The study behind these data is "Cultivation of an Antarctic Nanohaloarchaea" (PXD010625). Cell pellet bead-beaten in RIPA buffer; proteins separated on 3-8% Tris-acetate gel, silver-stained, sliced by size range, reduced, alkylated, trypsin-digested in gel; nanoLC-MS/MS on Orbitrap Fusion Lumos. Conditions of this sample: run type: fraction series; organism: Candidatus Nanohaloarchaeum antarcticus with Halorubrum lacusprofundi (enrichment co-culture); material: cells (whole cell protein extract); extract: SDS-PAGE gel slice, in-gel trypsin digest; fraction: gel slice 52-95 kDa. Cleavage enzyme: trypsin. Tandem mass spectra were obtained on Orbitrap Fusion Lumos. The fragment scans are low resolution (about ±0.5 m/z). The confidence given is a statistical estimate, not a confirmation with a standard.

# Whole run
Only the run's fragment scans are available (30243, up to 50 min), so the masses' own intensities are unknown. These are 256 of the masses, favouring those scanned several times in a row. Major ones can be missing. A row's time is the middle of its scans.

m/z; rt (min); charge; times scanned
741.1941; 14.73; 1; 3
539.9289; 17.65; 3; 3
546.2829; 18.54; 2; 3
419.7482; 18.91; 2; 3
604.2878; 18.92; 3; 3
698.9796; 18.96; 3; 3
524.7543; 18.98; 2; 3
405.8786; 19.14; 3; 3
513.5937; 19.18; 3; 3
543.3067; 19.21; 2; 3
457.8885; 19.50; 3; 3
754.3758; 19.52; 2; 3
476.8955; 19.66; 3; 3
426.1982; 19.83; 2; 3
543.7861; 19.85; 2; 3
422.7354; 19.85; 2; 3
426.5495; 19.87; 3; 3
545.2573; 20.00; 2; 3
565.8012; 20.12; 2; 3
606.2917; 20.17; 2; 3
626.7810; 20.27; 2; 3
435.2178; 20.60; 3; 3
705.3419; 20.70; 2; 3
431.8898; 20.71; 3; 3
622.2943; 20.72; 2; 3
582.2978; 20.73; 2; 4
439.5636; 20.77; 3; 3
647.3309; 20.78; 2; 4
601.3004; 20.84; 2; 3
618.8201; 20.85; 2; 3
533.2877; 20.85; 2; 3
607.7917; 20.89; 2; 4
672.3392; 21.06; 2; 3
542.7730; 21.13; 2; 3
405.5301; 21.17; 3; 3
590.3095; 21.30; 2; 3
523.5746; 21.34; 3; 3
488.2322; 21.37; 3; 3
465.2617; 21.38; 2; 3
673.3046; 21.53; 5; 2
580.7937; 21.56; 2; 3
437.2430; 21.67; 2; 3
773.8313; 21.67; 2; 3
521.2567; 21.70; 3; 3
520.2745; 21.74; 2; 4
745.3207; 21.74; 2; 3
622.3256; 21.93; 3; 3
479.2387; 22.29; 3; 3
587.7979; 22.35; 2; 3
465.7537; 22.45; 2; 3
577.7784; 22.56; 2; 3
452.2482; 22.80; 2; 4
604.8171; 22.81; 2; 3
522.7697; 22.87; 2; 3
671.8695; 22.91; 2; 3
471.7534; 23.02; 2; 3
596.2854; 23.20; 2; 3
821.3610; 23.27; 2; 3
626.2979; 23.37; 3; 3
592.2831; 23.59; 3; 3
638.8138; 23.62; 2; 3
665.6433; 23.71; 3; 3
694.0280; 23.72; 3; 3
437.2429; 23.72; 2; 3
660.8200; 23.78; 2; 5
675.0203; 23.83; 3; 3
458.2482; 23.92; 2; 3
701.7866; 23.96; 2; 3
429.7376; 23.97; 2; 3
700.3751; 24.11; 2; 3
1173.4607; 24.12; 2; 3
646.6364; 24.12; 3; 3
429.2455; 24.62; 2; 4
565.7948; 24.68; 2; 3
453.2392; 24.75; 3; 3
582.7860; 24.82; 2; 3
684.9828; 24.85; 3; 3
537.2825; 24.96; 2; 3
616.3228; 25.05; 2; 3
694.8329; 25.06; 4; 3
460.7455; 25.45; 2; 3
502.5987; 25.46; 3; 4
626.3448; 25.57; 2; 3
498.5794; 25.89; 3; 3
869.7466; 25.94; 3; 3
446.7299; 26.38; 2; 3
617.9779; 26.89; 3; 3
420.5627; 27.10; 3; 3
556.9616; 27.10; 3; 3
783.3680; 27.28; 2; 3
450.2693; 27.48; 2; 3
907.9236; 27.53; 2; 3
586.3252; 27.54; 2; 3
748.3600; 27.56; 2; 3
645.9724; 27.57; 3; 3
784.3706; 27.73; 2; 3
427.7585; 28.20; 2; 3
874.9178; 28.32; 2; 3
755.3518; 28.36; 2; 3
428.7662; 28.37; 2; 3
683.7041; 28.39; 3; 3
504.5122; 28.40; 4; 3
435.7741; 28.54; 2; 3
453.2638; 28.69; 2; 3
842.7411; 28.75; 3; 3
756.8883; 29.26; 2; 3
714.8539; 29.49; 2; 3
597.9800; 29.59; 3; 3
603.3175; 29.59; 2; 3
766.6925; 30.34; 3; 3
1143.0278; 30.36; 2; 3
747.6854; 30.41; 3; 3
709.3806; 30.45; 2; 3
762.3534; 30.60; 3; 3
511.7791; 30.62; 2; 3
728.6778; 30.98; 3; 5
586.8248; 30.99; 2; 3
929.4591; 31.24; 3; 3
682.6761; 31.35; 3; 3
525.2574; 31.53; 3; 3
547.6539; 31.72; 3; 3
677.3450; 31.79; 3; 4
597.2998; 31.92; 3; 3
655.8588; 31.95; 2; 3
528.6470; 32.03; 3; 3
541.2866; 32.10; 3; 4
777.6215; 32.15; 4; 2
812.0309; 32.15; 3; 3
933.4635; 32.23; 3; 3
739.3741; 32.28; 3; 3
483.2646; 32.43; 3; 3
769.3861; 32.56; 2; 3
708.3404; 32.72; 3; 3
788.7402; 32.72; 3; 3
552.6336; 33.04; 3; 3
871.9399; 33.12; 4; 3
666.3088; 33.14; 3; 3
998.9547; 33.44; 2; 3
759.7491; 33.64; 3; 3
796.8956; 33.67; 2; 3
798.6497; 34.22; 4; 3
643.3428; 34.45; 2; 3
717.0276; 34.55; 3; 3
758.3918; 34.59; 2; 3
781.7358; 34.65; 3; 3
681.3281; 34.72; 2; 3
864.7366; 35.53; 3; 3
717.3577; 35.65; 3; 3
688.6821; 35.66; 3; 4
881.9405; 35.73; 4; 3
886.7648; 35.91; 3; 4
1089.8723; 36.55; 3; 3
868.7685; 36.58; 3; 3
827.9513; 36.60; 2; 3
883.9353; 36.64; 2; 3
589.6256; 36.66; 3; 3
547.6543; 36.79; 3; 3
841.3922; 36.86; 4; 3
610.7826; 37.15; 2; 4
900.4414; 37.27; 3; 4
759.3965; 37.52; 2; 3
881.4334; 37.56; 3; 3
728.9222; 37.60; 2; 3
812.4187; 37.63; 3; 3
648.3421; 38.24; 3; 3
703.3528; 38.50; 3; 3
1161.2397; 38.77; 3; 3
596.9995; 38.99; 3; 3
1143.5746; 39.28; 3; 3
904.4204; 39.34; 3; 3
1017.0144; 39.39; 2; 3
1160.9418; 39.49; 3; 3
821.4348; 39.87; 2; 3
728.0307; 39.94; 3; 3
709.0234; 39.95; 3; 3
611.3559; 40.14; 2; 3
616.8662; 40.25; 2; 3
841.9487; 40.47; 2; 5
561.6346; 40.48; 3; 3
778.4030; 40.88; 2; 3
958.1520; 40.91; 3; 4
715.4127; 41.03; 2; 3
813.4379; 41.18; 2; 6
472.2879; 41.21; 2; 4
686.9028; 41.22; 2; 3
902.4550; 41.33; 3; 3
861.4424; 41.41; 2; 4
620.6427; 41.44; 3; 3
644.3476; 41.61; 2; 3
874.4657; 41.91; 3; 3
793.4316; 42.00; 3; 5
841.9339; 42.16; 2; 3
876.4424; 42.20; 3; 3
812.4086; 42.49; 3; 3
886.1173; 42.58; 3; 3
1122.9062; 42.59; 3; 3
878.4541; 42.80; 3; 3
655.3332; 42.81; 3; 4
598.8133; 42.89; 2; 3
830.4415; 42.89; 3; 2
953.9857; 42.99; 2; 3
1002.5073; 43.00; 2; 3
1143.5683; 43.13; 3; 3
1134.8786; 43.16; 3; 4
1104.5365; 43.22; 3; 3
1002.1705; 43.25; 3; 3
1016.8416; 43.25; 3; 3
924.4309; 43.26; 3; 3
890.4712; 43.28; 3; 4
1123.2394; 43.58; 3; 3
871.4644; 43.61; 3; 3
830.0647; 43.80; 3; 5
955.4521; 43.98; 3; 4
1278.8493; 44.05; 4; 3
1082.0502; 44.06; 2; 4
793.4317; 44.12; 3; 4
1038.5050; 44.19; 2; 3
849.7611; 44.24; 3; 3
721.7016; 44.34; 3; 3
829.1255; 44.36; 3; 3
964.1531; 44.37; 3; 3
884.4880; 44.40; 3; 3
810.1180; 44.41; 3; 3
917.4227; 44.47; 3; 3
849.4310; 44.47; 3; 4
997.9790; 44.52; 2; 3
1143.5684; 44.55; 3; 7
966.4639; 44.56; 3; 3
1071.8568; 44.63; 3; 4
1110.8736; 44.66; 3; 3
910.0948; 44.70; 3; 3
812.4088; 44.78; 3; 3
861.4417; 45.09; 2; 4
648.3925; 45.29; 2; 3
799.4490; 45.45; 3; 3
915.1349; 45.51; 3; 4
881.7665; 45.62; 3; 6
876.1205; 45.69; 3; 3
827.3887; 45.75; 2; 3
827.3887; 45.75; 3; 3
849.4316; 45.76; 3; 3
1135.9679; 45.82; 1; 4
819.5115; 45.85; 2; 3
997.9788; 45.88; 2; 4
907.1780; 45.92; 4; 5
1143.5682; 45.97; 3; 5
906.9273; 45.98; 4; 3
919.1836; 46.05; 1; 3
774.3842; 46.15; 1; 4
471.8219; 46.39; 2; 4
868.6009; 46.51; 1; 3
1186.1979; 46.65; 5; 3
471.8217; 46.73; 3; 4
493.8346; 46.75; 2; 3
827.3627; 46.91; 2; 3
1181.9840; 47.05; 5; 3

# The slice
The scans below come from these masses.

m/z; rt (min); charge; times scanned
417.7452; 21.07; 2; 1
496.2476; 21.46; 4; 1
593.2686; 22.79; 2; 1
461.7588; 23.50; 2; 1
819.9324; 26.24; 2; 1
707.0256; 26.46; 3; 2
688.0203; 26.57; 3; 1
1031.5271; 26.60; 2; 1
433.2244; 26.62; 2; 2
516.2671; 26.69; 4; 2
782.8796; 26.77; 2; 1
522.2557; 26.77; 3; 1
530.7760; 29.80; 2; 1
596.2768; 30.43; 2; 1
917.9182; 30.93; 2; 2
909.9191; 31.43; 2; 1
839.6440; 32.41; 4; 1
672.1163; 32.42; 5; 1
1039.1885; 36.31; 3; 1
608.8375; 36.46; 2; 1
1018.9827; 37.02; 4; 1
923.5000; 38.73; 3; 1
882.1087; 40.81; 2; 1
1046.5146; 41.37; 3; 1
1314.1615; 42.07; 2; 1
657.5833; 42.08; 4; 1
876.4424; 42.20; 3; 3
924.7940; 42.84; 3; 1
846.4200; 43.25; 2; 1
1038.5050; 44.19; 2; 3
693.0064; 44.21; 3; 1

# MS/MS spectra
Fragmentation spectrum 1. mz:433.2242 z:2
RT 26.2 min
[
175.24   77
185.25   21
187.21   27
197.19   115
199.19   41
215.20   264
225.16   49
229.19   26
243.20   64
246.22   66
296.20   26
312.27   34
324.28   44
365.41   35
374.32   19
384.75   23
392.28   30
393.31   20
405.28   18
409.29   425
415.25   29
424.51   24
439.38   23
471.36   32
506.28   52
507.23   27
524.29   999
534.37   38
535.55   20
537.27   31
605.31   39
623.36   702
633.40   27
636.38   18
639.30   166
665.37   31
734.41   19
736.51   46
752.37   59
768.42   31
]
Proposed peptide: ELVDSFR (high, 95%)
Explained peaks: 175.24 is y1 | 215.20 is a2 | 225.16 is b2-H2O | 243.20 is b2 | 312.27 is y5²⁺ | 324.28 is b3-H2O | 392.28 is y3-NH3 | 409.29 is y3 | 506.28 is y4-H2O | 524.29 is y4 | 605.31 is y5-H2O | 623.36 is y5 | 736.51 is y6

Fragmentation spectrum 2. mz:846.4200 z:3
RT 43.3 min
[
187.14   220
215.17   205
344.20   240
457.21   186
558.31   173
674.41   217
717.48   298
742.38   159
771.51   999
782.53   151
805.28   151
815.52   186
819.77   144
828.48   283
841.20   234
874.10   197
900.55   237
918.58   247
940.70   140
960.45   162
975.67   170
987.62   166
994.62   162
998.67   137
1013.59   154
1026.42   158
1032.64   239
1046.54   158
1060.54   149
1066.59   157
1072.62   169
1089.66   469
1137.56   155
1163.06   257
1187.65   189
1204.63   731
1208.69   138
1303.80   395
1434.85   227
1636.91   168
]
Proposed peptide: DVEITDVQTTMVDGNFPWTLVR via the M+1 peak (very high, 99%)
Explained peaks: 187.14 is a2 | 215.17 is b2 | 344.20 is b3 | 457.21 is b4 | 558.31 is b5 | 674.41 is y5 | 771.51 is y6 | 874.10 is y15-H2O²⁺ | 900.55 is b8 or y7-H2O | 918.58 is y7 | 1032.64 is y8 | 1066.59 is b19-H2O²⁺ | 1072.62 is y9-NH3 | 1089.66 is y9 | 1187.65 is y10-NH3 | 1204.63 is y10 | 1303.80 is y11 | 1434.85 is y12 | 1636.91 is y14

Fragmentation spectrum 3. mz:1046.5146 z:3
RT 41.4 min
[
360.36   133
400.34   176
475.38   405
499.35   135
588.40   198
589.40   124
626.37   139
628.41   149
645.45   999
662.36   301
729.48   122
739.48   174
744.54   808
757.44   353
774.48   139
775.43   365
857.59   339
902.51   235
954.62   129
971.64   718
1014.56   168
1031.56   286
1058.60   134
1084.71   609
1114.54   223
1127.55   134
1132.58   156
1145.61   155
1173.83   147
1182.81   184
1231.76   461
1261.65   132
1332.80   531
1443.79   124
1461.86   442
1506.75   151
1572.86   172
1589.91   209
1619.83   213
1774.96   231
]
Proposed peptide: SSATAEDLPDASFAGQQETFLNIVGIDNVK (very high, 99%)
Explained peaks: 360.36 is y3 | 400.34 is b5-H2O | 475.38 is y4 | 588.40 is y5 | 628.41 is y6-NH3 | 645.45 is y6 | 662.36 is b7 | 744.54 is y7 | 757.44 is b8-H2O | 775.43 is b8 | 857.59 is y8 | 971.64 is y9 | 1031.56 is y19-H2O²⁺ | 1058.60 is b11 | 1084.71 is y10 | 1127.55 is b12-H2O | 1145.61 is b12 | 1231.76 is y11 | 1332.80 is y12 | 1443.79 is y13-H2O | 1461.86 is y13 | 1572.86 is y14-NH3 | 1589.91 is y14 | 1774.96 is y16

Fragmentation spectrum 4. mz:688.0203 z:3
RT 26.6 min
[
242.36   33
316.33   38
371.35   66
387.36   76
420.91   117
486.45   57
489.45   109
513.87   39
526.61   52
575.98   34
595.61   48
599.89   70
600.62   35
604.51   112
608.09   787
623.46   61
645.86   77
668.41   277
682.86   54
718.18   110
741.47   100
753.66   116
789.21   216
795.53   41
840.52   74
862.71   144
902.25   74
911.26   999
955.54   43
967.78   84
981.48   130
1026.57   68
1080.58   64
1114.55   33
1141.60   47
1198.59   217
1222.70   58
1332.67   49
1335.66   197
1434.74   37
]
Proposed peptide: KLPFAAVHGDADVHDGGVTR (very high, 99%)
Explained peaks: 242.36 is b2 | 371.35 is y7²⁺ | 420.91 is y8²⁺ | 486.45 is b4 | 489.45 is y5 | 513.87 is y10²⁺ | 599.89 is y12²⁺ | 604.51 is y6 | 608.09 is y18³⁺ | 668.41 is y13²⁺ | 718.18 is y14²⁺ | 741.47 is y7 | 753.66 is y15²⁺ | 789.21 is y16²⁺ | 840.52 is y8 | 862.71 is y17²⁺ | 911.26 is y18²⁺ | 955.54 is y9 | 967.78 is y19²⁺ | 1026.57 is y10 | 1141.60 is y11 | 1198.59 is y12 | 1222.70 is b12 | 1335.66 is y13 | 1434.74 is y14

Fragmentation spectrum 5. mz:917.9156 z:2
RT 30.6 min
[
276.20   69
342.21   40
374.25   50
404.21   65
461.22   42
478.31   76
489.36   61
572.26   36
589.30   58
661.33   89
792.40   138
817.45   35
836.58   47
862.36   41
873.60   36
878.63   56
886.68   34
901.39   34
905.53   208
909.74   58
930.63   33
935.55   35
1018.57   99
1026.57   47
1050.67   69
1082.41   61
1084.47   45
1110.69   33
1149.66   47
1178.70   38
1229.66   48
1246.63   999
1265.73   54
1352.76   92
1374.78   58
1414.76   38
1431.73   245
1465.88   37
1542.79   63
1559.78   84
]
Proposed peptide: M[+15.9949]QQGQPMIIMGDDAQR (very high, 99%)
Explained peaks: 276.20 is b2 | 374.25 is y3 | 404.21 is b3 | 461.22 is b4 | 489.36 is y4 | 572.26 is b5-NH3 | 589.30 is b5 | 661.33 is y6 | 792.40 is y7 | 817.45 is b7 | 905.53 is y8 | 930.63 is b8 | 1018.57 is y9 | 1026.57 is b9-NH3 | 1149.66 is y10 | 1229.66 is y11-NH3 | 1246.63 is y11 | 1374.78 is y12 | 1414.76 is y13-NH3 | 1431.73 is y13 | 1542.79 is y14-NH3 | 1559.78 is y14

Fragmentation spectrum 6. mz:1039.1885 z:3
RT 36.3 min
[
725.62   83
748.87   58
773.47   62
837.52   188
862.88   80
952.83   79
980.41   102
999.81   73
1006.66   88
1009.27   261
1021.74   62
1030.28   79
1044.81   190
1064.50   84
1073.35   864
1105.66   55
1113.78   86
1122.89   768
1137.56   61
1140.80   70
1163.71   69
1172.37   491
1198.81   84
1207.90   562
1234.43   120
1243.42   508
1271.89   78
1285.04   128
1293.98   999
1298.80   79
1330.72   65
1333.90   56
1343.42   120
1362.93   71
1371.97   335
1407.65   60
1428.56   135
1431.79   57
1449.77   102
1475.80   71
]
Proposed peptide: EMLGVTAAVVGAGHEEDVALLTDGRFSGGTR (very high, 99%)
Explained peaks: 725.62 is y14²⁺ | 773.47 is b8 | 837.52 is y8 | 980.41 is y18²⁺ | 1009.27 is y19²⁺ | 1044.81 is y20²⁺ | 1064.50 is y21-H2O²⁺ or y21-NH3²⁺ | 1073.35 is y21²⁺ | 1113.78 is y22-H2O²⁺ | 1122.89 is y22²⁺ | 1172.37 is y23²⁺ | 1198.81 is y24-H2O²⁺ | 1207.90 is y24²⁺ | 1234.43 is y25-H2O²⁺ | 1243.42 is y25²⁺ | 1285.04 is y26-H2O²⁺ | 1293.98 is y26²⁺ | 1333.90 is y13-NH3 | 1343.42 is y27²⁺ | 1362.93 is y28-H2O²⁺ | 1371.97 is y28²⁺ | 1428.56 is y29²⁺ | 1431.79 is y14-H2O | 1449.77 is y14

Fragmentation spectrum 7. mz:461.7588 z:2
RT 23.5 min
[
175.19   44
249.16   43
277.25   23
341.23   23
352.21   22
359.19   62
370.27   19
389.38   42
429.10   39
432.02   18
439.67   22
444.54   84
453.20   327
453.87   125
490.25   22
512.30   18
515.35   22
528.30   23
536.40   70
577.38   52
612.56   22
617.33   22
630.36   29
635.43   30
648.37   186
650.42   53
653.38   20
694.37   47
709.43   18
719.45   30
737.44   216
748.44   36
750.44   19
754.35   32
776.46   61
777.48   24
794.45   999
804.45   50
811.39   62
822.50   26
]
Proposed peptide: KGSNFTIR (very high, 99%)
Explained peaks: 175.19 is y1 | 370.27 is b4-NH3 | 389.38 is y3 | 453.20 is prec-H2O²⁺ | 536.40 is y4 | 617.33 is b6-H2O | 635.43 is b6 | 650.42 is y5 | 719.45 is y6-H2O | 737.44 is y6 | 748.44 is b7 | 776.46 is y7-H2O | 794.45 is y7

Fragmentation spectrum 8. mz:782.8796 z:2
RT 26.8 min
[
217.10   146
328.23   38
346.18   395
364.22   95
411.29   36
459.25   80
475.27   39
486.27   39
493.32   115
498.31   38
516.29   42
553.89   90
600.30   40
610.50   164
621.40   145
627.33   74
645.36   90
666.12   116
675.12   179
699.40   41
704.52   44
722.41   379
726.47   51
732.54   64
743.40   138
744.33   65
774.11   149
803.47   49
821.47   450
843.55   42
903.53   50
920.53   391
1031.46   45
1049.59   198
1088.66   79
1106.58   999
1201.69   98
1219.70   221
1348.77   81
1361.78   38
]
Proposed peptide: TDELGEVVTKEC[+57.0215]GK (very high, 99%)
Explained peaks: 217.10 is b2 | 328.23 is b3-H2O | 346.18 is b3 | 364.22 is y3 | 411.29 is y7²⁺ | 459.25 is b4 | 475.27 is y4-H2O | 493.32 is y4 | 498.31 is b5-H2O | 516.29 is b5 | 553.89 is y10²⁺ | 610.50 is y11²⁺ | 621.40 is y5 | 627.33 is b6-H2O | 645.36 is b6 | 666.12 is y12-H2O²⁺ | 675.12 is y12²⁺ | 704.52 is y6-H2O | 722.41 is y6 | 726.47 is b7-H2O | 732.54 is y13²⁺ | 774.11 is prec-H2O²⁺ | 803.47 is y7-H2O | 821.47 is y7 | 843.55 is b8 | 903.53 is y8-NH3 | 920.53 is y8 | 1031.46 is y9-H2O | 1049.59 is y9 | 1088.66 is y10-H2O | 1106.58 is y10 | 1201.69 is b11 | 1219.70 is y11 | 1348.77 is y12 | 1361.78 is b12

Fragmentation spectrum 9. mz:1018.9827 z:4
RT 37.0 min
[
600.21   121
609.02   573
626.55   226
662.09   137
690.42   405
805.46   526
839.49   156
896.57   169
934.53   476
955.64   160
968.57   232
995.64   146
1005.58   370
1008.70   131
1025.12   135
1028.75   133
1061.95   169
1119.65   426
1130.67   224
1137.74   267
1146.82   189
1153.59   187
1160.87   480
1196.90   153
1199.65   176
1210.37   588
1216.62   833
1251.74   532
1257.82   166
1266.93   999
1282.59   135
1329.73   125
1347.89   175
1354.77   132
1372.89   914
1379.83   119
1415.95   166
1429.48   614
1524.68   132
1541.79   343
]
Proposed peptide: LGELAPDKLAELEAEDEEDDHVLPDLPNAEDGEVVMR (high, 90%)
Explained peaks: 609.02 is y11²⁺ | 690.42 is y6 | 805.46 is y7 | 934.53 is y8 | 1005.58 is y9 | 1008.70 is b10 | 1119.65 is y10 | 1137.74 is b11 | 1160.87 is b21²⁺ | 1199.65 is y11-NH3 | 1210.37 is b22²⁺ | 1216.62 is y11 | 1257.82 is b23-H2O²⁺ | 1266.93 is b23²⁺ | 1329.73 is y12 | 1347.89 is y24²⁺ | 1372.89 is b25²⁺ | 1379.83 is b13 | 1429.48 is b26²⁺ | 1541.79 is y14

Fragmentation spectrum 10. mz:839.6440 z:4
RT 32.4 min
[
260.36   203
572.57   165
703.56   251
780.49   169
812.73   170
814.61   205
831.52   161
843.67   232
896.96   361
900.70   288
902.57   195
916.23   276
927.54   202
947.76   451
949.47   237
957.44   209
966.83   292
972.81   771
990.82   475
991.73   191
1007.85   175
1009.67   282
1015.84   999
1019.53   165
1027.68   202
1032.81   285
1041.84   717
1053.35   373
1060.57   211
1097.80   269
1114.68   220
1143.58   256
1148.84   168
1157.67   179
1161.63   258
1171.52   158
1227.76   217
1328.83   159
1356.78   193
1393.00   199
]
Proposed peptide: AEFRGPDESATLTSTGIDSSYDKFGYTFHR (high, 90%)
Explained peaks: 780.49 is y6 | 896.96 is y15²⁺ | 902.57 is b8 | 927.54 is y7 | 947.76 is y16²⁺ | 966.83 is b27³⁺ | 990.82 is y17²⁺ | 1015.84 is b28³⁺ | 1041.84 is y18²⁺ | 1060.57 is b10 | 1143.58 is b11-H2O | 1148.84 is y20²⁺ | 1161.63 is b11 | 1227.76 is y22²⁺

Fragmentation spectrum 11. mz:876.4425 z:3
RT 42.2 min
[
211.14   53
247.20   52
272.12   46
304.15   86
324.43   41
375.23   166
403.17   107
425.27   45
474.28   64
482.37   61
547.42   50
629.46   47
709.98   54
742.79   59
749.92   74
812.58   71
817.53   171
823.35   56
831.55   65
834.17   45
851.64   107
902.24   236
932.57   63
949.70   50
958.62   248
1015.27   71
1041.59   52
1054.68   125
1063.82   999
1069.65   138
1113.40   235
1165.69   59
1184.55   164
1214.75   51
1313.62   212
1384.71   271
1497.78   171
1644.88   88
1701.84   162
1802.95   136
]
Proposed peptide: MDGVVPIITGFLAEDHDGNVTTLGR (very high, 99%)
Explained peaks: 247.20 is b2 | 304.15 is b3 | 375.23 is a4 | 403.17 is b4 | 474.28 is a5 | 547.42 is y5 | 629.46 is y6-NH3 | 742.79 is y21³⁺ | 817.53 is y8 | 823.35 is y15²⁺ | 851.64 is y16²⁺ | 902.24 is y17²⁺ | 932.57 is y9 | 949.70 is y18-H2O²⁺ | 958.62 is y18²⁺ | 1015.27 is y19²⁺ | 1054.68 is y20-H2O²⁺ | 1063.82 is y20²⁺ | 1069.65 is y10 | 1113.40 is y21²⁺ | 1184.55 is y11 | 1313.62 is y12 | 1384.71 is y13 | 1497.78 is y14 | 1644.88 is y15 | 1701.84 is y16 | 1802.95 is y17

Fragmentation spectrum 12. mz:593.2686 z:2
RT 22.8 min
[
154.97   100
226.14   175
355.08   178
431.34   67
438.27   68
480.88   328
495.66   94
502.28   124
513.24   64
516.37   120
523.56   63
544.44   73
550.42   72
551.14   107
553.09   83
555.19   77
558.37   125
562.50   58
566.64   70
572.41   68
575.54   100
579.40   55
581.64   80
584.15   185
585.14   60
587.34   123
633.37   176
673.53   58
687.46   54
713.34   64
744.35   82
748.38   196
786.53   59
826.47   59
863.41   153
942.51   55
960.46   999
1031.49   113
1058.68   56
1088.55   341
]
Proposed peptide: PGAPDDMAAQGR (very high, 99%)
Explained peaks: 154.97 is b2 | 226.14 is b3 | 431.34 is y4 | 438.27 is b5 | 480.88 is y9²⁺ | 502.28 is y5 | 516.37 is y10²⁺ | 584.15 is prec-H2O²⁺ | 633.37 is y6 | 748.38 is y7 | 826.47 is b9 | 863.41 is y8 | 942.51 is y9-H2O | 960.46 is y9 | 1031.49 is y10 | 1088.55 is y11

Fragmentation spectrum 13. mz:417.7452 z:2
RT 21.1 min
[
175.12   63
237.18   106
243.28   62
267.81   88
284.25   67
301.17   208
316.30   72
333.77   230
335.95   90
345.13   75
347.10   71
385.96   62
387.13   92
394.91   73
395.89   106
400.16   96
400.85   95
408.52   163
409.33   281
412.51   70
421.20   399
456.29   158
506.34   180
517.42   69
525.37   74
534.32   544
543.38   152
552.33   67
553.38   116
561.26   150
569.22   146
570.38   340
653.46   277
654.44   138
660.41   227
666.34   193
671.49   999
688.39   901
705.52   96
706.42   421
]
Proposed peptide: YTRLPGK (very high, 99%)
Explained peaks: 237.18 is a2 | 267.81 is b4²⁺ | 284.25 is y3-NH3 | 301.17 is y3 | 316.30 is b5²⁺ | 421.20 is b3 | 506.34 is a4 | 517.42 is b4-NH3 | 534.32 is b4 | 552.33 is y5-H2O | 553.38 is y5-NH3 | 570.38 is y5 | 653.46 is y6-H2O | 660.41 is a6 | 671.49 is y6 | 688.39 is b6

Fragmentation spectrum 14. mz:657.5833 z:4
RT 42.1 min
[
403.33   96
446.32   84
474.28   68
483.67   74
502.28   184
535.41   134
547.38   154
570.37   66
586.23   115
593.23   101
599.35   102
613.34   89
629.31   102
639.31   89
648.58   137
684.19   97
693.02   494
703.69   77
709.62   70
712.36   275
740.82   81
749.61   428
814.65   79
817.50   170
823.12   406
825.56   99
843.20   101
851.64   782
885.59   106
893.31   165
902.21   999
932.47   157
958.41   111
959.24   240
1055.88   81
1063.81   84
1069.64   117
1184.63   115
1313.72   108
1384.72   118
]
Same neutral mass as scan 11, in a different charge state and at about the same time. Recurring here: scan 11's y11, y12, y13, y15²⁺, y16²⁺, y17²⁺, y18²⁺ and y20²⁺.
Proposed peptide: MDGVVPIITGFLAEDHDGNVTTLGR (very high, 99%)
Explained peaks: 403.33 is b4 | 446.32 is y4 | 474.28 is a5 | 502.28 is b5 | 535.41 is y10²⁺ | 547.38 is y5 | 599.35 is b6 | 613.34 is b12-H2O²⁺ | 693.02 is y13²⁺ | 709.62 is y20³⁺ | 712.36 is b7 | 749.61 is y14²⁺ | 817.50 is y8 | 823.12 is y15²⁺ | 825.56 is b8 | 851.64 is y16²⁺ | 902.21 is y17²⁺ | 932.47 is y9 | 958.41 is y18²⁺ | 1063.81 is y20²⁺ | 1069.64 is y10 | 1184.63 is y11 | 1313.72 is y12 | 1384.72 is y13

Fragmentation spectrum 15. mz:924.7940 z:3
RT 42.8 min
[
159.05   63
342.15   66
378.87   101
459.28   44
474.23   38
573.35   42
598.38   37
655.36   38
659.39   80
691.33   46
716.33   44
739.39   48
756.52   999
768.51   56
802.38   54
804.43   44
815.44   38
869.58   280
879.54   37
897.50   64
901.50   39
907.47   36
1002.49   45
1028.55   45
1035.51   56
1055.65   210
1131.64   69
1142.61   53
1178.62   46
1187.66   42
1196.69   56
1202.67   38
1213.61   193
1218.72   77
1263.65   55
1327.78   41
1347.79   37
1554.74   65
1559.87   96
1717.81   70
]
Proposed peptide: AGLQDLGLEMNAPDEYWLPSLNAVR (very high, 99%)
Explained peaks: 159.05 is Imm-W | 378.87 is y7²⁺ | 459.28 is y4 | 598.38 is b6 | 655.36 is b7 | 659.39 is y6 | 739.39 is y7-NH3 | 756.52 is y7 | 768.51 is b8 | 869.58 is y8 | 879.54 is b9-H2O | 897.50 is b9 | 1028.55 is b10 | 1055.65 is y9 | 1142.61 is b11 | 1196.69 is b12-NH3 | 1213.61 is b12 | 1218.72 is y10 | 1347.79 is y11 | 1554.74 is b15 | 1559.87 is y13 | 1717.81 is b16

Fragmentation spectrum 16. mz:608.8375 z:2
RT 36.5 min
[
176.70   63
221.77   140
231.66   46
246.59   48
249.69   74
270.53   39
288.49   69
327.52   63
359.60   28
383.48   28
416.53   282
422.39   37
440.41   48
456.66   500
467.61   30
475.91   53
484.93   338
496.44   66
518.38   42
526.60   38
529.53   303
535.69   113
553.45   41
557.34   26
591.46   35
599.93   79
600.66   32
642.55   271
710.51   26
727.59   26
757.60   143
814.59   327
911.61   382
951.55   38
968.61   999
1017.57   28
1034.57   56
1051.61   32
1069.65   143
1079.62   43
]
Proposed peptide: FTGPGDLLGIAR (very high, 99%)
Explained peaks: 416.53 is y4 | 456.66 is y9²⁺ | 484.93 is y10²⁺ | 529.53 is y5 | 535.69 is y11²⁺ | 557.34 is b6-H2O | 599.93 is prec-H2O²⁺ | 642.55 is y6 | 757.60 is y7 | 814.59 is y8 | 911.61 is y9 | 951.55 is y10-NH3 | 968.61 is y10 | 1051.61 is y11-H2O | 1069.65 is y11

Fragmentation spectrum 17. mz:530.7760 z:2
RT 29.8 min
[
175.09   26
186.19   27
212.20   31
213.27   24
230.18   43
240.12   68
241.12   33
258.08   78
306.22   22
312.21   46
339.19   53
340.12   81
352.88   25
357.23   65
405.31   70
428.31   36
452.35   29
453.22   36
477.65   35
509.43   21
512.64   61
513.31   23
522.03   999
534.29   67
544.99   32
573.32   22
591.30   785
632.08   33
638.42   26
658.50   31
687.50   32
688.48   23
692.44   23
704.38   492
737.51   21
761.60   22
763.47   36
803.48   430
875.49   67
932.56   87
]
Proposed peptide: QEVLGEVMR (very high, 99%)
Explained peaks: 175.09 is y1 | 230.18 is a2 | 240.12 is b2-H2O | 258.08 is b2 | 306.22 is y2 | 339.19 is b3-H2O | 340.12 is b3-NH3 | 352.88 is y6²⁺ | 357.23 is b3 | 405.31 is y3 | 452.35 is b4-H2O | 453.22 is b4-NH3 | 509.43 is b5-H2O | 522.03 is prec-H2O²⁺ | 534.29 is y4 | 573.32 is y5-H2O | 591.30 is y5 | 638.42 is b6-H2O | 704.38 is y6 | 737.51 is b7-H2O | 803.48 is y7 | 932.56 is y8

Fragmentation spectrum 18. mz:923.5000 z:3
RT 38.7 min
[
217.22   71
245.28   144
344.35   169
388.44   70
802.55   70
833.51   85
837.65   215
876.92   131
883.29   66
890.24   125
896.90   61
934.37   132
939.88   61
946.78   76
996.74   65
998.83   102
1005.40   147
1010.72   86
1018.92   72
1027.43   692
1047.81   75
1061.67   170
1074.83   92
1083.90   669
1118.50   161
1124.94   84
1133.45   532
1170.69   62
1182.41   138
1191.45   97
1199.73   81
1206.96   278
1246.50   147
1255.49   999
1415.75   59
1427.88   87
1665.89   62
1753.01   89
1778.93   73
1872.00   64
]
Proposed peptide: MKPFVIGENPLDIDRLYEHLIQK (very high, 99%)
Explained peaks: 388.44 is y3 | 876.92 is y14²⁺ | 934.37 is y15²⁺ | 998.83 is y16²⁺ | 1027.43 is y17²⁺ | 1074.83 is y18-H2O²⁺ | 1083.90 is y18²⁺ | 1133.45 is y19²⁺ | 1182.41 is b20-H2O²⁺ | 1191.45 is b20²⁺ | 1199.73 is y9 | 1206.96 is y20²⁺ | 1246.50 is y21-H2O²⁺ | 1255.49 is y21²⁺ | 1427.88 is y11 | 1753.01 is y14

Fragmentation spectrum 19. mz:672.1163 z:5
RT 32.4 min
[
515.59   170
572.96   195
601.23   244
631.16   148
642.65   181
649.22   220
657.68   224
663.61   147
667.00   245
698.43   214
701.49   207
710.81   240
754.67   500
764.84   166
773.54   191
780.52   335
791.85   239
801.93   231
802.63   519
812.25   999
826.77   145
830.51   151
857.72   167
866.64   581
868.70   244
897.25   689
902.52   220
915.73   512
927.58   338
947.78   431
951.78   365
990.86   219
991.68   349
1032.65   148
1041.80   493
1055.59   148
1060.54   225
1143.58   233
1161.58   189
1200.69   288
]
Proposed peptide: AEFRGPDESATLTSTGIDSSYDKFGYTFHR via the M+1 peak (very high, 99%)
Explained peaks: 754.67 is y12²⁺ | 773.54 is b7 | 780.52 is y6 | 801.93 is b16-H2O²⁺ | 812.25 is y13²⁺ | 868.70 is y14²⁺ | 897.25 is y15²⁺ | 902.52 is b8 | 927.58 is y7 | 947.78 is y16²⁺ | 951.78 is y26³⁺ | 1032.65 is y18-H2O²⁺ or a10 | 1041.80 is y18²⁺ | 1055.59 is y8 | 1060.54 is b10 | 1143.58 is b11-H2O | 1161.58 is b11

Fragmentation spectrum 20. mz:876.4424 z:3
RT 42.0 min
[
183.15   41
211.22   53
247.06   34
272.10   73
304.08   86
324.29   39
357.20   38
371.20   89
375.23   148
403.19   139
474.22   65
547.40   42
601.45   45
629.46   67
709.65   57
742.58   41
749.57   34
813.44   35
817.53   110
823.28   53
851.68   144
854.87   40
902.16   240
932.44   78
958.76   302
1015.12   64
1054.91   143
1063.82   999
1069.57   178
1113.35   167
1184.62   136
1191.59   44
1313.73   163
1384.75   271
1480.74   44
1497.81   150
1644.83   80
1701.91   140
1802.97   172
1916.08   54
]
Same precursor as scan 11 and at about the same time. Recurring here: that scan's y16, y16²⁺, y17, y17²⁺, y18²⁺, y19²⁺, y20²⁺ and y21²⁺.
Proposed peptide: MDGVVPIITGFLAEDHDGNVTTLGR (very high, 99%)
Explained peaks: 247.06 is b2 | 304.08 is b3 | 375.23 is a4 | 403.19 is b4 | 474.22 is a5 | 547.40 is y5 | 629.46 is y6-NH3 | 709.65 is y20³⁺ | 749.57 is y14²⁺ | 817.53 is y8 | 823.28 is y15²⁺ | 851.68 is y16²⁺ | 902.16 is y17²⁺ | 932.44 is y9 | 958.76 is y18²⁺ | 1015.12 is y19²⁺ | 1054.91 is y20-H2O²⁺ or y20-NH3²⁺ | 1063.82 is y20²⁺ | 1069.57 is y10 | 1113.35 is y21²⁺ | 1184.62 is y11 | 1191.59 is y23²⁺ | 1313.73 is y12 | 1384.75 is y13 | 1480.74 is y14-NH3 | 1497.81 is y14 | 1644.83 is y15 | 1701.91 is y16 | 1802.97 is y17 | 1916.08 is y18

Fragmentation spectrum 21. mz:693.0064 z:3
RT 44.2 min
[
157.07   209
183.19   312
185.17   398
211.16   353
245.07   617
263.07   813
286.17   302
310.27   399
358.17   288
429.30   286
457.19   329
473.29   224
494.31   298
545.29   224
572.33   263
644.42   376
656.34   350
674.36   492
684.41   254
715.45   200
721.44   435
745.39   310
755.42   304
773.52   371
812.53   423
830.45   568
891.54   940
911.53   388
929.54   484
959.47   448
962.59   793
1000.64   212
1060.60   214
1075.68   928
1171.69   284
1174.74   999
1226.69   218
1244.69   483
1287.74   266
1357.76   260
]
Proposed peptide: ALTPAGYVGVADELVDEIDE via the M+1 peak (very high, 99%)
Explained peaks: 157.07 is a2 | 185.17 is b2 | 263.07 is y2 | 286.17 is b3 | 358.17 is y3-H2O | 494.31 is b6-NH3 | 656.34 is b7-H2O | 674.36 is b7 | 755.42 is b8-H2O | 773.52 is b8 | 830.45 is b9 | 911.53 is b10-H2O | 929.54 is b10 | 1000.64 is b11 | 1226.69 is b13-H2O | 1244.69 is b13 | 1357.76 is b14

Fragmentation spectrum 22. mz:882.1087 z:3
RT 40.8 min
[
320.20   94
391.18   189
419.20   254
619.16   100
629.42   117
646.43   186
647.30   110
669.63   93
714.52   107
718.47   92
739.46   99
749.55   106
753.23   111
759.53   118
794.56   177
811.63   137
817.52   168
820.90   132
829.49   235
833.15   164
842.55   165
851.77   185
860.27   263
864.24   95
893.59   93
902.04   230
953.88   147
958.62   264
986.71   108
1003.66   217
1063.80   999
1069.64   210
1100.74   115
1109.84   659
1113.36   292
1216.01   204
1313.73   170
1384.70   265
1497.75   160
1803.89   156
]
Proposed peptide: M[+15.9949]DGVVPIITGFLAEDHDGNVTTLGR via the M+1 peak (very high, 99%)
Explained peaks: 320.20 is b3 | 391.18 is a4 | 419.20 is b4 | 629.42 is y6-NH3 | 646.43 is y6 | 749.55 is y14²⁺ | 794.56 is y23³⁺ | 817.52 is y8 | 833.15 is y24³⁺ | 842.55 is y16-H2O²⁺ | 851.77 is y16²⁺ | 902.04 is y17²⁺ | 958.62 is y18²⁺ | 1063.80 is y20²⁺ | 1069.64 is y10 | 1113.36 is y21²⁺ | 1313.73 is y12 | 1384.70 is y13 | 1497.75 is y14

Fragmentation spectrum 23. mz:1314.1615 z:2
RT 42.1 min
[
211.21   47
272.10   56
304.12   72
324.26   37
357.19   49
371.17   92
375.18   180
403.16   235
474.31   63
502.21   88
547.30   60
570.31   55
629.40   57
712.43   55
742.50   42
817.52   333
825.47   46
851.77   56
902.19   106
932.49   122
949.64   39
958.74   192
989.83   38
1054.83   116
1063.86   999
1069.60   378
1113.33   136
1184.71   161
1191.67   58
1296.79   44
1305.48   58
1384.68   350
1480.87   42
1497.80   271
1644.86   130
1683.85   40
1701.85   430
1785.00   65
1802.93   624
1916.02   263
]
Same neutral mass as scan 11, at another charge and at about the same time. Shared peaks include scan 11's y15, y16, y16²⁺, y17, y17²⁺, y18²⁺, y20²⁺ and y21²⁺.
Proposed peptide: MDGVVPIITGFLAEDHDGNVTTLGR (very high, 99%)
Explained peaks: 304.12 is b3 | 375.18 is a4 | 403.16 is b4 | 474.31 is a5 | 502.21 is b5 | 547.30 is y5 | 629.40 is y6-NH3 | 712.43 is b7 | 742.50 is y7-H2O | 817.52 is y8 | 825.47 is b8 | 851.77 is y16²⁺ | 902.19 is y17²⁺ | 932.49 is y9 | 949.64 is y18-H2O²⁺ | 958.74 is y18²⁺ | 1054.83 is y20-H2O²⁺ | 1063.86 is y20²⁺ | 1069.60 is y10 | 1113.33 is y21²⁺ | 1184.71 is y11 | 1296.79 is b13-H2O | 1384.68 is y13 | 1480.87 is y14-NH3 | 1497.80 is y14 | 1644.86 is y15 | 1683.85 is y16-H2O | 1701.85 is y16 | 1785.00 is y17-H2O | 1802.93 is y17 | 1916.02 is y18

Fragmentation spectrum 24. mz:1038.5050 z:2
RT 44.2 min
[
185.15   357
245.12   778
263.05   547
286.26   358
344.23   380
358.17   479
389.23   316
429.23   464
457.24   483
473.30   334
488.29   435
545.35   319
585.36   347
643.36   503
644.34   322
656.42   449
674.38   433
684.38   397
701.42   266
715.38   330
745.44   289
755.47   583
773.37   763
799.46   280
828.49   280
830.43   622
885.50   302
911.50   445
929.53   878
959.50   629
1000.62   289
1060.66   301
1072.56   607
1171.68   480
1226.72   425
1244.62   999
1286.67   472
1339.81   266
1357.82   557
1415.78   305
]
Proposed peptide: ALTPAGYVGVADELVDEIDE (very high, 99%)
Explained peaks: 185.15 is b2 | 263.05 is y2 | 286.26 is b3 | 656.42 is b7-H2O | 674.38 is b7 | 701.42 is y6-H2O | 745.44 is a8 | 755.47 is b8-H2O | 773.37 is b8 | 830.43 is b9 | 911.50 is b10-H2O | 929.53 is b10 | 1000.62 is b11 | 1244.62 is b13 | 1339.81 is b14-H2O | 1357.82 is b14

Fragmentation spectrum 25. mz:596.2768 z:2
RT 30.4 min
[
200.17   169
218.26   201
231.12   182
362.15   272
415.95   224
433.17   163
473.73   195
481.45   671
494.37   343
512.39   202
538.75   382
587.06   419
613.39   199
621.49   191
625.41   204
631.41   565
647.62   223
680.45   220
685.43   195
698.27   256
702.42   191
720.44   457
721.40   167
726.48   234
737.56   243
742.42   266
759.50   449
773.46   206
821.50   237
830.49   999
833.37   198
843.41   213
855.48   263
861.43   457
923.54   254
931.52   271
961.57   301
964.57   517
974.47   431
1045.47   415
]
Proposed peptide: DDMAQHYLAK (very high, 99%)
Explained peaks: 200.17 is y2-H2O | 218.26 is y2 | 231.12 is b2 | 362.15 is b3 | 415.95 is y7²⁺ | 433.17 is b4 | 481.45 is y8²⁺ | 494.37 is y4 | 538.75 is y9²⁺ | 587.06 is prec-H2O²⁺ | 613.39 is y5-H2O | 631.41 is y5 | 698.27 is b6 | 742.42 is y6-NH3 | 759.50 is y6 | 830.49 is y7 | 833.37 is a7 | 843.41 is b7-H2O | 861.43 is b7 | 961.57 is y8 | 974.47 is b8 | 1045.47 is b9

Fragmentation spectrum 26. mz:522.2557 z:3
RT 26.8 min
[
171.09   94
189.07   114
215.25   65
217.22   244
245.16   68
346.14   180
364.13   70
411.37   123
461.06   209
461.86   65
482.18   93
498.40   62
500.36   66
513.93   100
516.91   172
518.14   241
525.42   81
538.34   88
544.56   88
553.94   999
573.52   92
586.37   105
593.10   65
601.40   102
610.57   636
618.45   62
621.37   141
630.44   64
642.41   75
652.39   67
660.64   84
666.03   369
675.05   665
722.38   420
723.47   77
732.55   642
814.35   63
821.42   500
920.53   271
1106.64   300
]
Same neutral mass as scan 8, at another charge and at about the same time. Recurring here: scan 8's y7, y7²⁺, y8, y10, y10²⁺, y11²⁺, y12²⁺ and y13²⁺.
Proposed peptide: TDELGEVVTKEC[+57.0215]GK (very high, 99%)
Explained peaks: 189.07 is a2 | 217.22 is b2 | 346.14 is b3 | 364.13 is y3 | 411.37 is y7²⁺ | 461.06 is y8²⁺ | 498.40 is b5-H2O | 525.42 is y9²⁺ | 553.94 is y10²⁺ | 601.40 is b11²⁺ or y11-H2O²⁺ | 610.57 is y11²⁺ | 621.37 is y5 | 666.03 is y12-H2O²⁺ | 675.05 is y12²⁺ | 722.38 is y6 | 732.55 is y13²⁺ | 821.42 is y7 | 920.53 is y8 | 1106.64 is y10

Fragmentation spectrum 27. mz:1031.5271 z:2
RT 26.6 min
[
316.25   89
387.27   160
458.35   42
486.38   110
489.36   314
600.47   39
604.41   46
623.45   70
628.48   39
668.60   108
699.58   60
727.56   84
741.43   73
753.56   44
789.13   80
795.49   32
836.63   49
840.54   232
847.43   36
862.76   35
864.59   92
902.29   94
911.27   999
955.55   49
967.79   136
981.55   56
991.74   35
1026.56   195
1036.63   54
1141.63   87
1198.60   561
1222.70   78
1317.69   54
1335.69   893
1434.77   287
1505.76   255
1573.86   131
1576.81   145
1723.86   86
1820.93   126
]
The same neutral mass as scan 4, at another charge and at about the same time. Recurring here: scan 4's y13, y13²⁺, y14, y15²⁺, y16²⁺, y17²⁺, y18²⁺ and y19²⁺.
Proposed peptide: KLPFAAVHGDADVHDGGVTR (very high, 99%)
Explained peaks: 458.35 is a4 | 486.38 is b4 | 489.36 is y5 | 600.47 is a6 | 604.41 is y6 | 628.48 is b6 | 668.60 is y13²⁺ | 699.58 is a7 | 727.56 is b7 | 741.43 is y7 | 753.56 is y15²⁺ | 789.13 is y16²⁺ | 836.63 is a8 | 840.54 is y8 | 847.43 is b8-NH3 | 862.76 is y17²⁺ | 864.59 is b8 | 902.29 is y18-H2O²⁺ | 911.27 is y18²⁺ | 955.55 is y9 | 967.79 is y19²⁺ | 1026.56 is y10 | 1036.63 is b10 | 1141.63 is y11 | 1198.60 is y12 | 1222.70 is b12 | 1317.69 is y13-H2O | 1335.69 is y13 | 1434.77 is y14 | 1505.76 is y15 | 1573.86 is b15 | 1576.81 is y16 | 1723.86 is y17 | 1820.93 is y18

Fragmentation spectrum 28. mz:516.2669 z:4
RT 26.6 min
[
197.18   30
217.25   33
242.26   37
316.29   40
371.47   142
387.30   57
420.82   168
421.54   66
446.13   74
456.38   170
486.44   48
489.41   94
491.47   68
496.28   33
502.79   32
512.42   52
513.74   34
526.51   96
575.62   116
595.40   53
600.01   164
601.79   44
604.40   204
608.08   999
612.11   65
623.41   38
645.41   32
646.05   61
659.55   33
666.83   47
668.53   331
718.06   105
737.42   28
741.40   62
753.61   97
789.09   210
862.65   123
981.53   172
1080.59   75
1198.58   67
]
Same neutral mass as scan 4, in a different charge state and at about the same time. Shared peaks include that scan's y12, y12²⁺, y13²⁺, y14²⁺, y15²⁺, y16²⁺, y17²⁺ and y18³⁺.
Proposed peptide: KLPFAAVHGDADVHDGGVTR (very high, 99%)
Explained peaks: 242.26 is b2 | 371.47 is y7²⁺ | 420.82 is y8²⁺ | 446.13 is y13³⁺ | 486.44 is b4 | 489.41 is y5 | 502.79 is y15³⁺ | 513.74 is y10²⁺ | 526.51 is y16³⁺ | 575.62 is y17³⁺ | 600.01 is y12²⁺ | 604.40 is y6 | 608.08 is y18³⁺ | 612.11 is b12²⁺ | 659.55 is y13-H2O²⁺ | 668.53 is y13²⁺ | 718.06 is y14²⁺ | 741.40 is y7 | 753.61 is y15²⁺ | 789.09 is y16²⁺ | 862.65 is y17²⁺ | 1198.58 is y12

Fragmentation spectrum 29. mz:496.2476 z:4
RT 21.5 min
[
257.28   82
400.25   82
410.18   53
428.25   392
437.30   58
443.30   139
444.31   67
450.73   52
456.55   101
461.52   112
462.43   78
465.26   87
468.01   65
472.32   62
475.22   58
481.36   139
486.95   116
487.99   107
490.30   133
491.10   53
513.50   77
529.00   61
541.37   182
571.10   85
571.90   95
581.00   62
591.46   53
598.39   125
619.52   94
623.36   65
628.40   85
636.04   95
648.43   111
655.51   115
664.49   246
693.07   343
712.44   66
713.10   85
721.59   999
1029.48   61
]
Proposed peptide: ERAALGGGEDRIESQHEK (very high, 99%)
Explained peaks: 400.25 is a4 | 428.25 is b4 | 443.30 is y11³⁺ | 481.36 is y13³⁺ or b14³⁺ | 541.37 is y4 or b5 | 598.39 is b6 | 628.40 is y5 | 636.04 is y10²⁺ | 655.51 is b7 or y11-H2O²⁺ | 664.49 is y11²⁺ | 693.07 is y12²⁺ | 721.59 is y13²⁺ or b14²⁺

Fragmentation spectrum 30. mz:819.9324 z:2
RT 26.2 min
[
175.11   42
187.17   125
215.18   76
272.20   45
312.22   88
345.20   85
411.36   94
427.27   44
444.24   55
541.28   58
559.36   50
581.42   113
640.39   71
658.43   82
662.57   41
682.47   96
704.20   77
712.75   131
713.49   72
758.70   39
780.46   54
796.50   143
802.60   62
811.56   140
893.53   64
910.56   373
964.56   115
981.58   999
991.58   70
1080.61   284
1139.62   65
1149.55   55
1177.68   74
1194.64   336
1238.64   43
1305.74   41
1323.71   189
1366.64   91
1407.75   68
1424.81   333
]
Proposed peptide: TITENVANNTGIVHR (very high, 99%)
Explained peaks: 175.11 is y1 | 187.17 is a2 | 215.18 is b2 | 312.22 is y2 | 411.36 is y3 | 427.27 is b4-H2O | 541.28 is b5-H2O | 559.36 is b5 | 581.42 is y5 | 640.39 is b6-H2O | 658.43 is b6 | 662.57 is y12²⁺ | 682.47 is y6 | 712.75 is y13²⁺ | 796.50 is y7 | 893.53 is y8-NH3 | 910.56 is y8 | 964.56 is y9-NH3 | 981.58 is y9 | 1080.61 is y10 | 1177.68 is y11-NH3 | 1194.64 is y11 | 1305.74 is y12-H2O | 1323.71 is y12 | 1407.75 is y13-NH3 | 1424.81 is y13

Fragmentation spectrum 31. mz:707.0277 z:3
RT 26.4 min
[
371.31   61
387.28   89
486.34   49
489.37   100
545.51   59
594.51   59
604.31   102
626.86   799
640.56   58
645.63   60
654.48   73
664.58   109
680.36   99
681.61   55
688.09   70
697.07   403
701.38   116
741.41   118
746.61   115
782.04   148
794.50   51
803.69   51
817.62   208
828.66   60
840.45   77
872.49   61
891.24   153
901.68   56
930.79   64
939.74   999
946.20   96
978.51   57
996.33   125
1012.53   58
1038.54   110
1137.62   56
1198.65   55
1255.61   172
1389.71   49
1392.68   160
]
Against scan 27, this peptide measures about 57.02 Da heavier. The peaks in common include scan 27's b4, y5, y6, y7 and y8. Shifted by that mass, divided by the ion's charge: that scan's y9 to 1012.53, y11 to 1198.65, y12 to 1255.61, y13 to 1392.68, y13²⁺ to 697.07.
Proposed peptide: KLPFAAVHGDAD[+57.0215]VHDGGVTR (low, 55%); or KLPFAAVHGD[+57.0215]ADVHDGGVTR (very low, 10%); or KLPFAAVH[+57.0215]GDADVHDGGVTR (very low, 5%)
The doubt is over which residue is modified.
Explained peaks, taking the likeliest candidate: 371.31 is y7²⁺ | 486.34 is b4 | 489.37 is y5 | 594.51 is y17³⁺ | 604.31 is y6 | 626.86 is y18³⁺ | 640.56 is b12²⁺ | 664.58 is y19³⁺ | 697.07 is y13²⁺ | 701.38 is prec-H2O³⁺ | 741.41 is y7 | 746.61 is y14²⁺ | 782.04 is y15²⁺ | 817.62 is y16²⁺ | 840.45 is y8 | 891.24 is y17²⁺ | 939.74 is y18²⁺ | 996.33 is y19²⁺ | 1012.53 is y9 | 1198.65 is y11 | 1255.61 is y12 | 1392.68 is y13

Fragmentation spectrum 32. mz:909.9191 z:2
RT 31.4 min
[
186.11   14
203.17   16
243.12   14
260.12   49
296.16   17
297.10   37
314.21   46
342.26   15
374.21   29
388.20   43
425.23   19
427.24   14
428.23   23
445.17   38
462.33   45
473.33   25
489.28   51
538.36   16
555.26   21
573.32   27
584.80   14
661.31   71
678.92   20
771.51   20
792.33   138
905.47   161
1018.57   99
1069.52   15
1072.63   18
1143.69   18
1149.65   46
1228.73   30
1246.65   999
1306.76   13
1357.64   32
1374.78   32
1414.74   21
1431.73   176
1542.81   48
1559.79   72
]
Compared with scan 5, the neutral mass is about 15.99 Da lighter. Recurring here: that scan's y7, y8, y9, y10, y11, y12, y13 and y14. Moved by the same mass: that scan's b2 to 260.12, b3 to 388.20, b4 to 445.17, b5 to 573.32.
Proposed peptide: MQQGQPMIIMGDDAQR (very high, 99%)
Explained peaks: 243.12 is b2-NH3 | 260.12 is b2 | 374.21 is y3 | 388.20 is b3 | 427.24 is b4-H2O | 428.23 is b4-NH3 | 445.17 is b4 | 489.28 is y4 | 555.26 is b5-H2O | 573.32 is b5 | 661.31 is y6 | 678.92 is y12-H2O²⁺ | 792.33 is y7 | 905.47 is y8 | 1018.57 is y9 | 1149.65 is y10 | 1228.73 is y11-H2O | 1246.65 is y11 | 1357.64 is y12-NH3 | 1374.78 is y12 | 1414.74 is y13-NH3 | 1431.73 is y13 | 1542.81 is y14-NH3 | 1559.79 is y14

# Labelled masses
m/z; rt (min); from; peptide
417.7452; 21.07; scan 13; YTRLPGK
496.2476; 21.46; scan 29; ERAALGGGEDRIESQHEK
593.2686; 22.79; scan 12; PGAPDDMAAQGR
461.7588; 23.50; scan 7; KGSNFTIR
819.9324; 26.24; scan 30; TITENVANNTGIVHR
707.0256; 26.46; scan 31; KLPFAAVHGDAD[+57.0215]VHDGGVTR (uncertain)
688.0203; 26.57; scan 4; KLPFAAVHGDADVHDGGVTR
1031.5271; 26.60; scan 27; KLPFAAVHGDADVHDGGVTR
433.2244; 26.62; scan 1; ELVDSFR
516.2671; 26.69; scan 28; KLPFAAVHGDADVHDGGVTR
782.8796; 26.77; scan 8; TDELGEVVTKEC[+57.0215]GK
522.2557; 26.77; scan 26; TDELGEVVTKEC[+57.0215]GK
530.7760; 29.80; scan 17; QEVLGEVMR
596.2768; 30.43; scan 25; DDMAQHYLAK
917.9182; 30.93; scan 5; M[+15.9949]QQGQPMIIMGDDAQR
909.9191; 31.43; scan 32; MQQGQPMIIMGDDAQR
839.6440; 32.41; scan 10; AEFRGPDESATLTSTGIDSSYDKFGYTFHR
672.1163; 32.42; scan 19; AEFRGPDESATLTSTGIDSSYDKFGYTFHR via the M+1 peak
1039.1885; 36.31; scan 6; EMLGVTAAVVGAGHEEDVALLTDGRFSGGTR
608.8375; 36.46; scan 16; FTGPGDLLGIAR
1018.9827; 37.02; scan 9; LGELAPDKLAELEAEDEEDDHVLPDLPNAEDGEVVMR
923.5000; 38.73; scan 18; MKPFVIGENPLDIDRLYEHLIQK
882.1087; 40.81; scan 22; M[+15.9949]DGVVPIITGFLAEDHDGNVTTLGR via the M+1 peak
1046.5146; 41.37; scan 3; SSATAEDLPDASFAGQQETFLNIVGIDNVK
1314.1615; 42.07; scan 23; MDGVVPIITGFLAEDHDGNVTTLGR
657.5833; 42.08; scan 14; MDGVVPIITGFLAEDHDGNVTTLGR
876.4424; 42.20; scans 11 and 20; MDGVVPIITGFLAEDHDGNVTTLGR
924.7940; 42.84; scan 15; AGLQDLGLEMNAPDEYWLPSLNAVR
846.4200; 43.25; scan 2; DVEITDVQTTMVDGNFPWTLVR via the M+1 peak
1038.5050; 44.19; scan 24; ALTPAGYVGVADELVDEIDE
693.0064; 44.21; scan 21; ALTPAGYVGVADELVDEIDE via the M+1 peak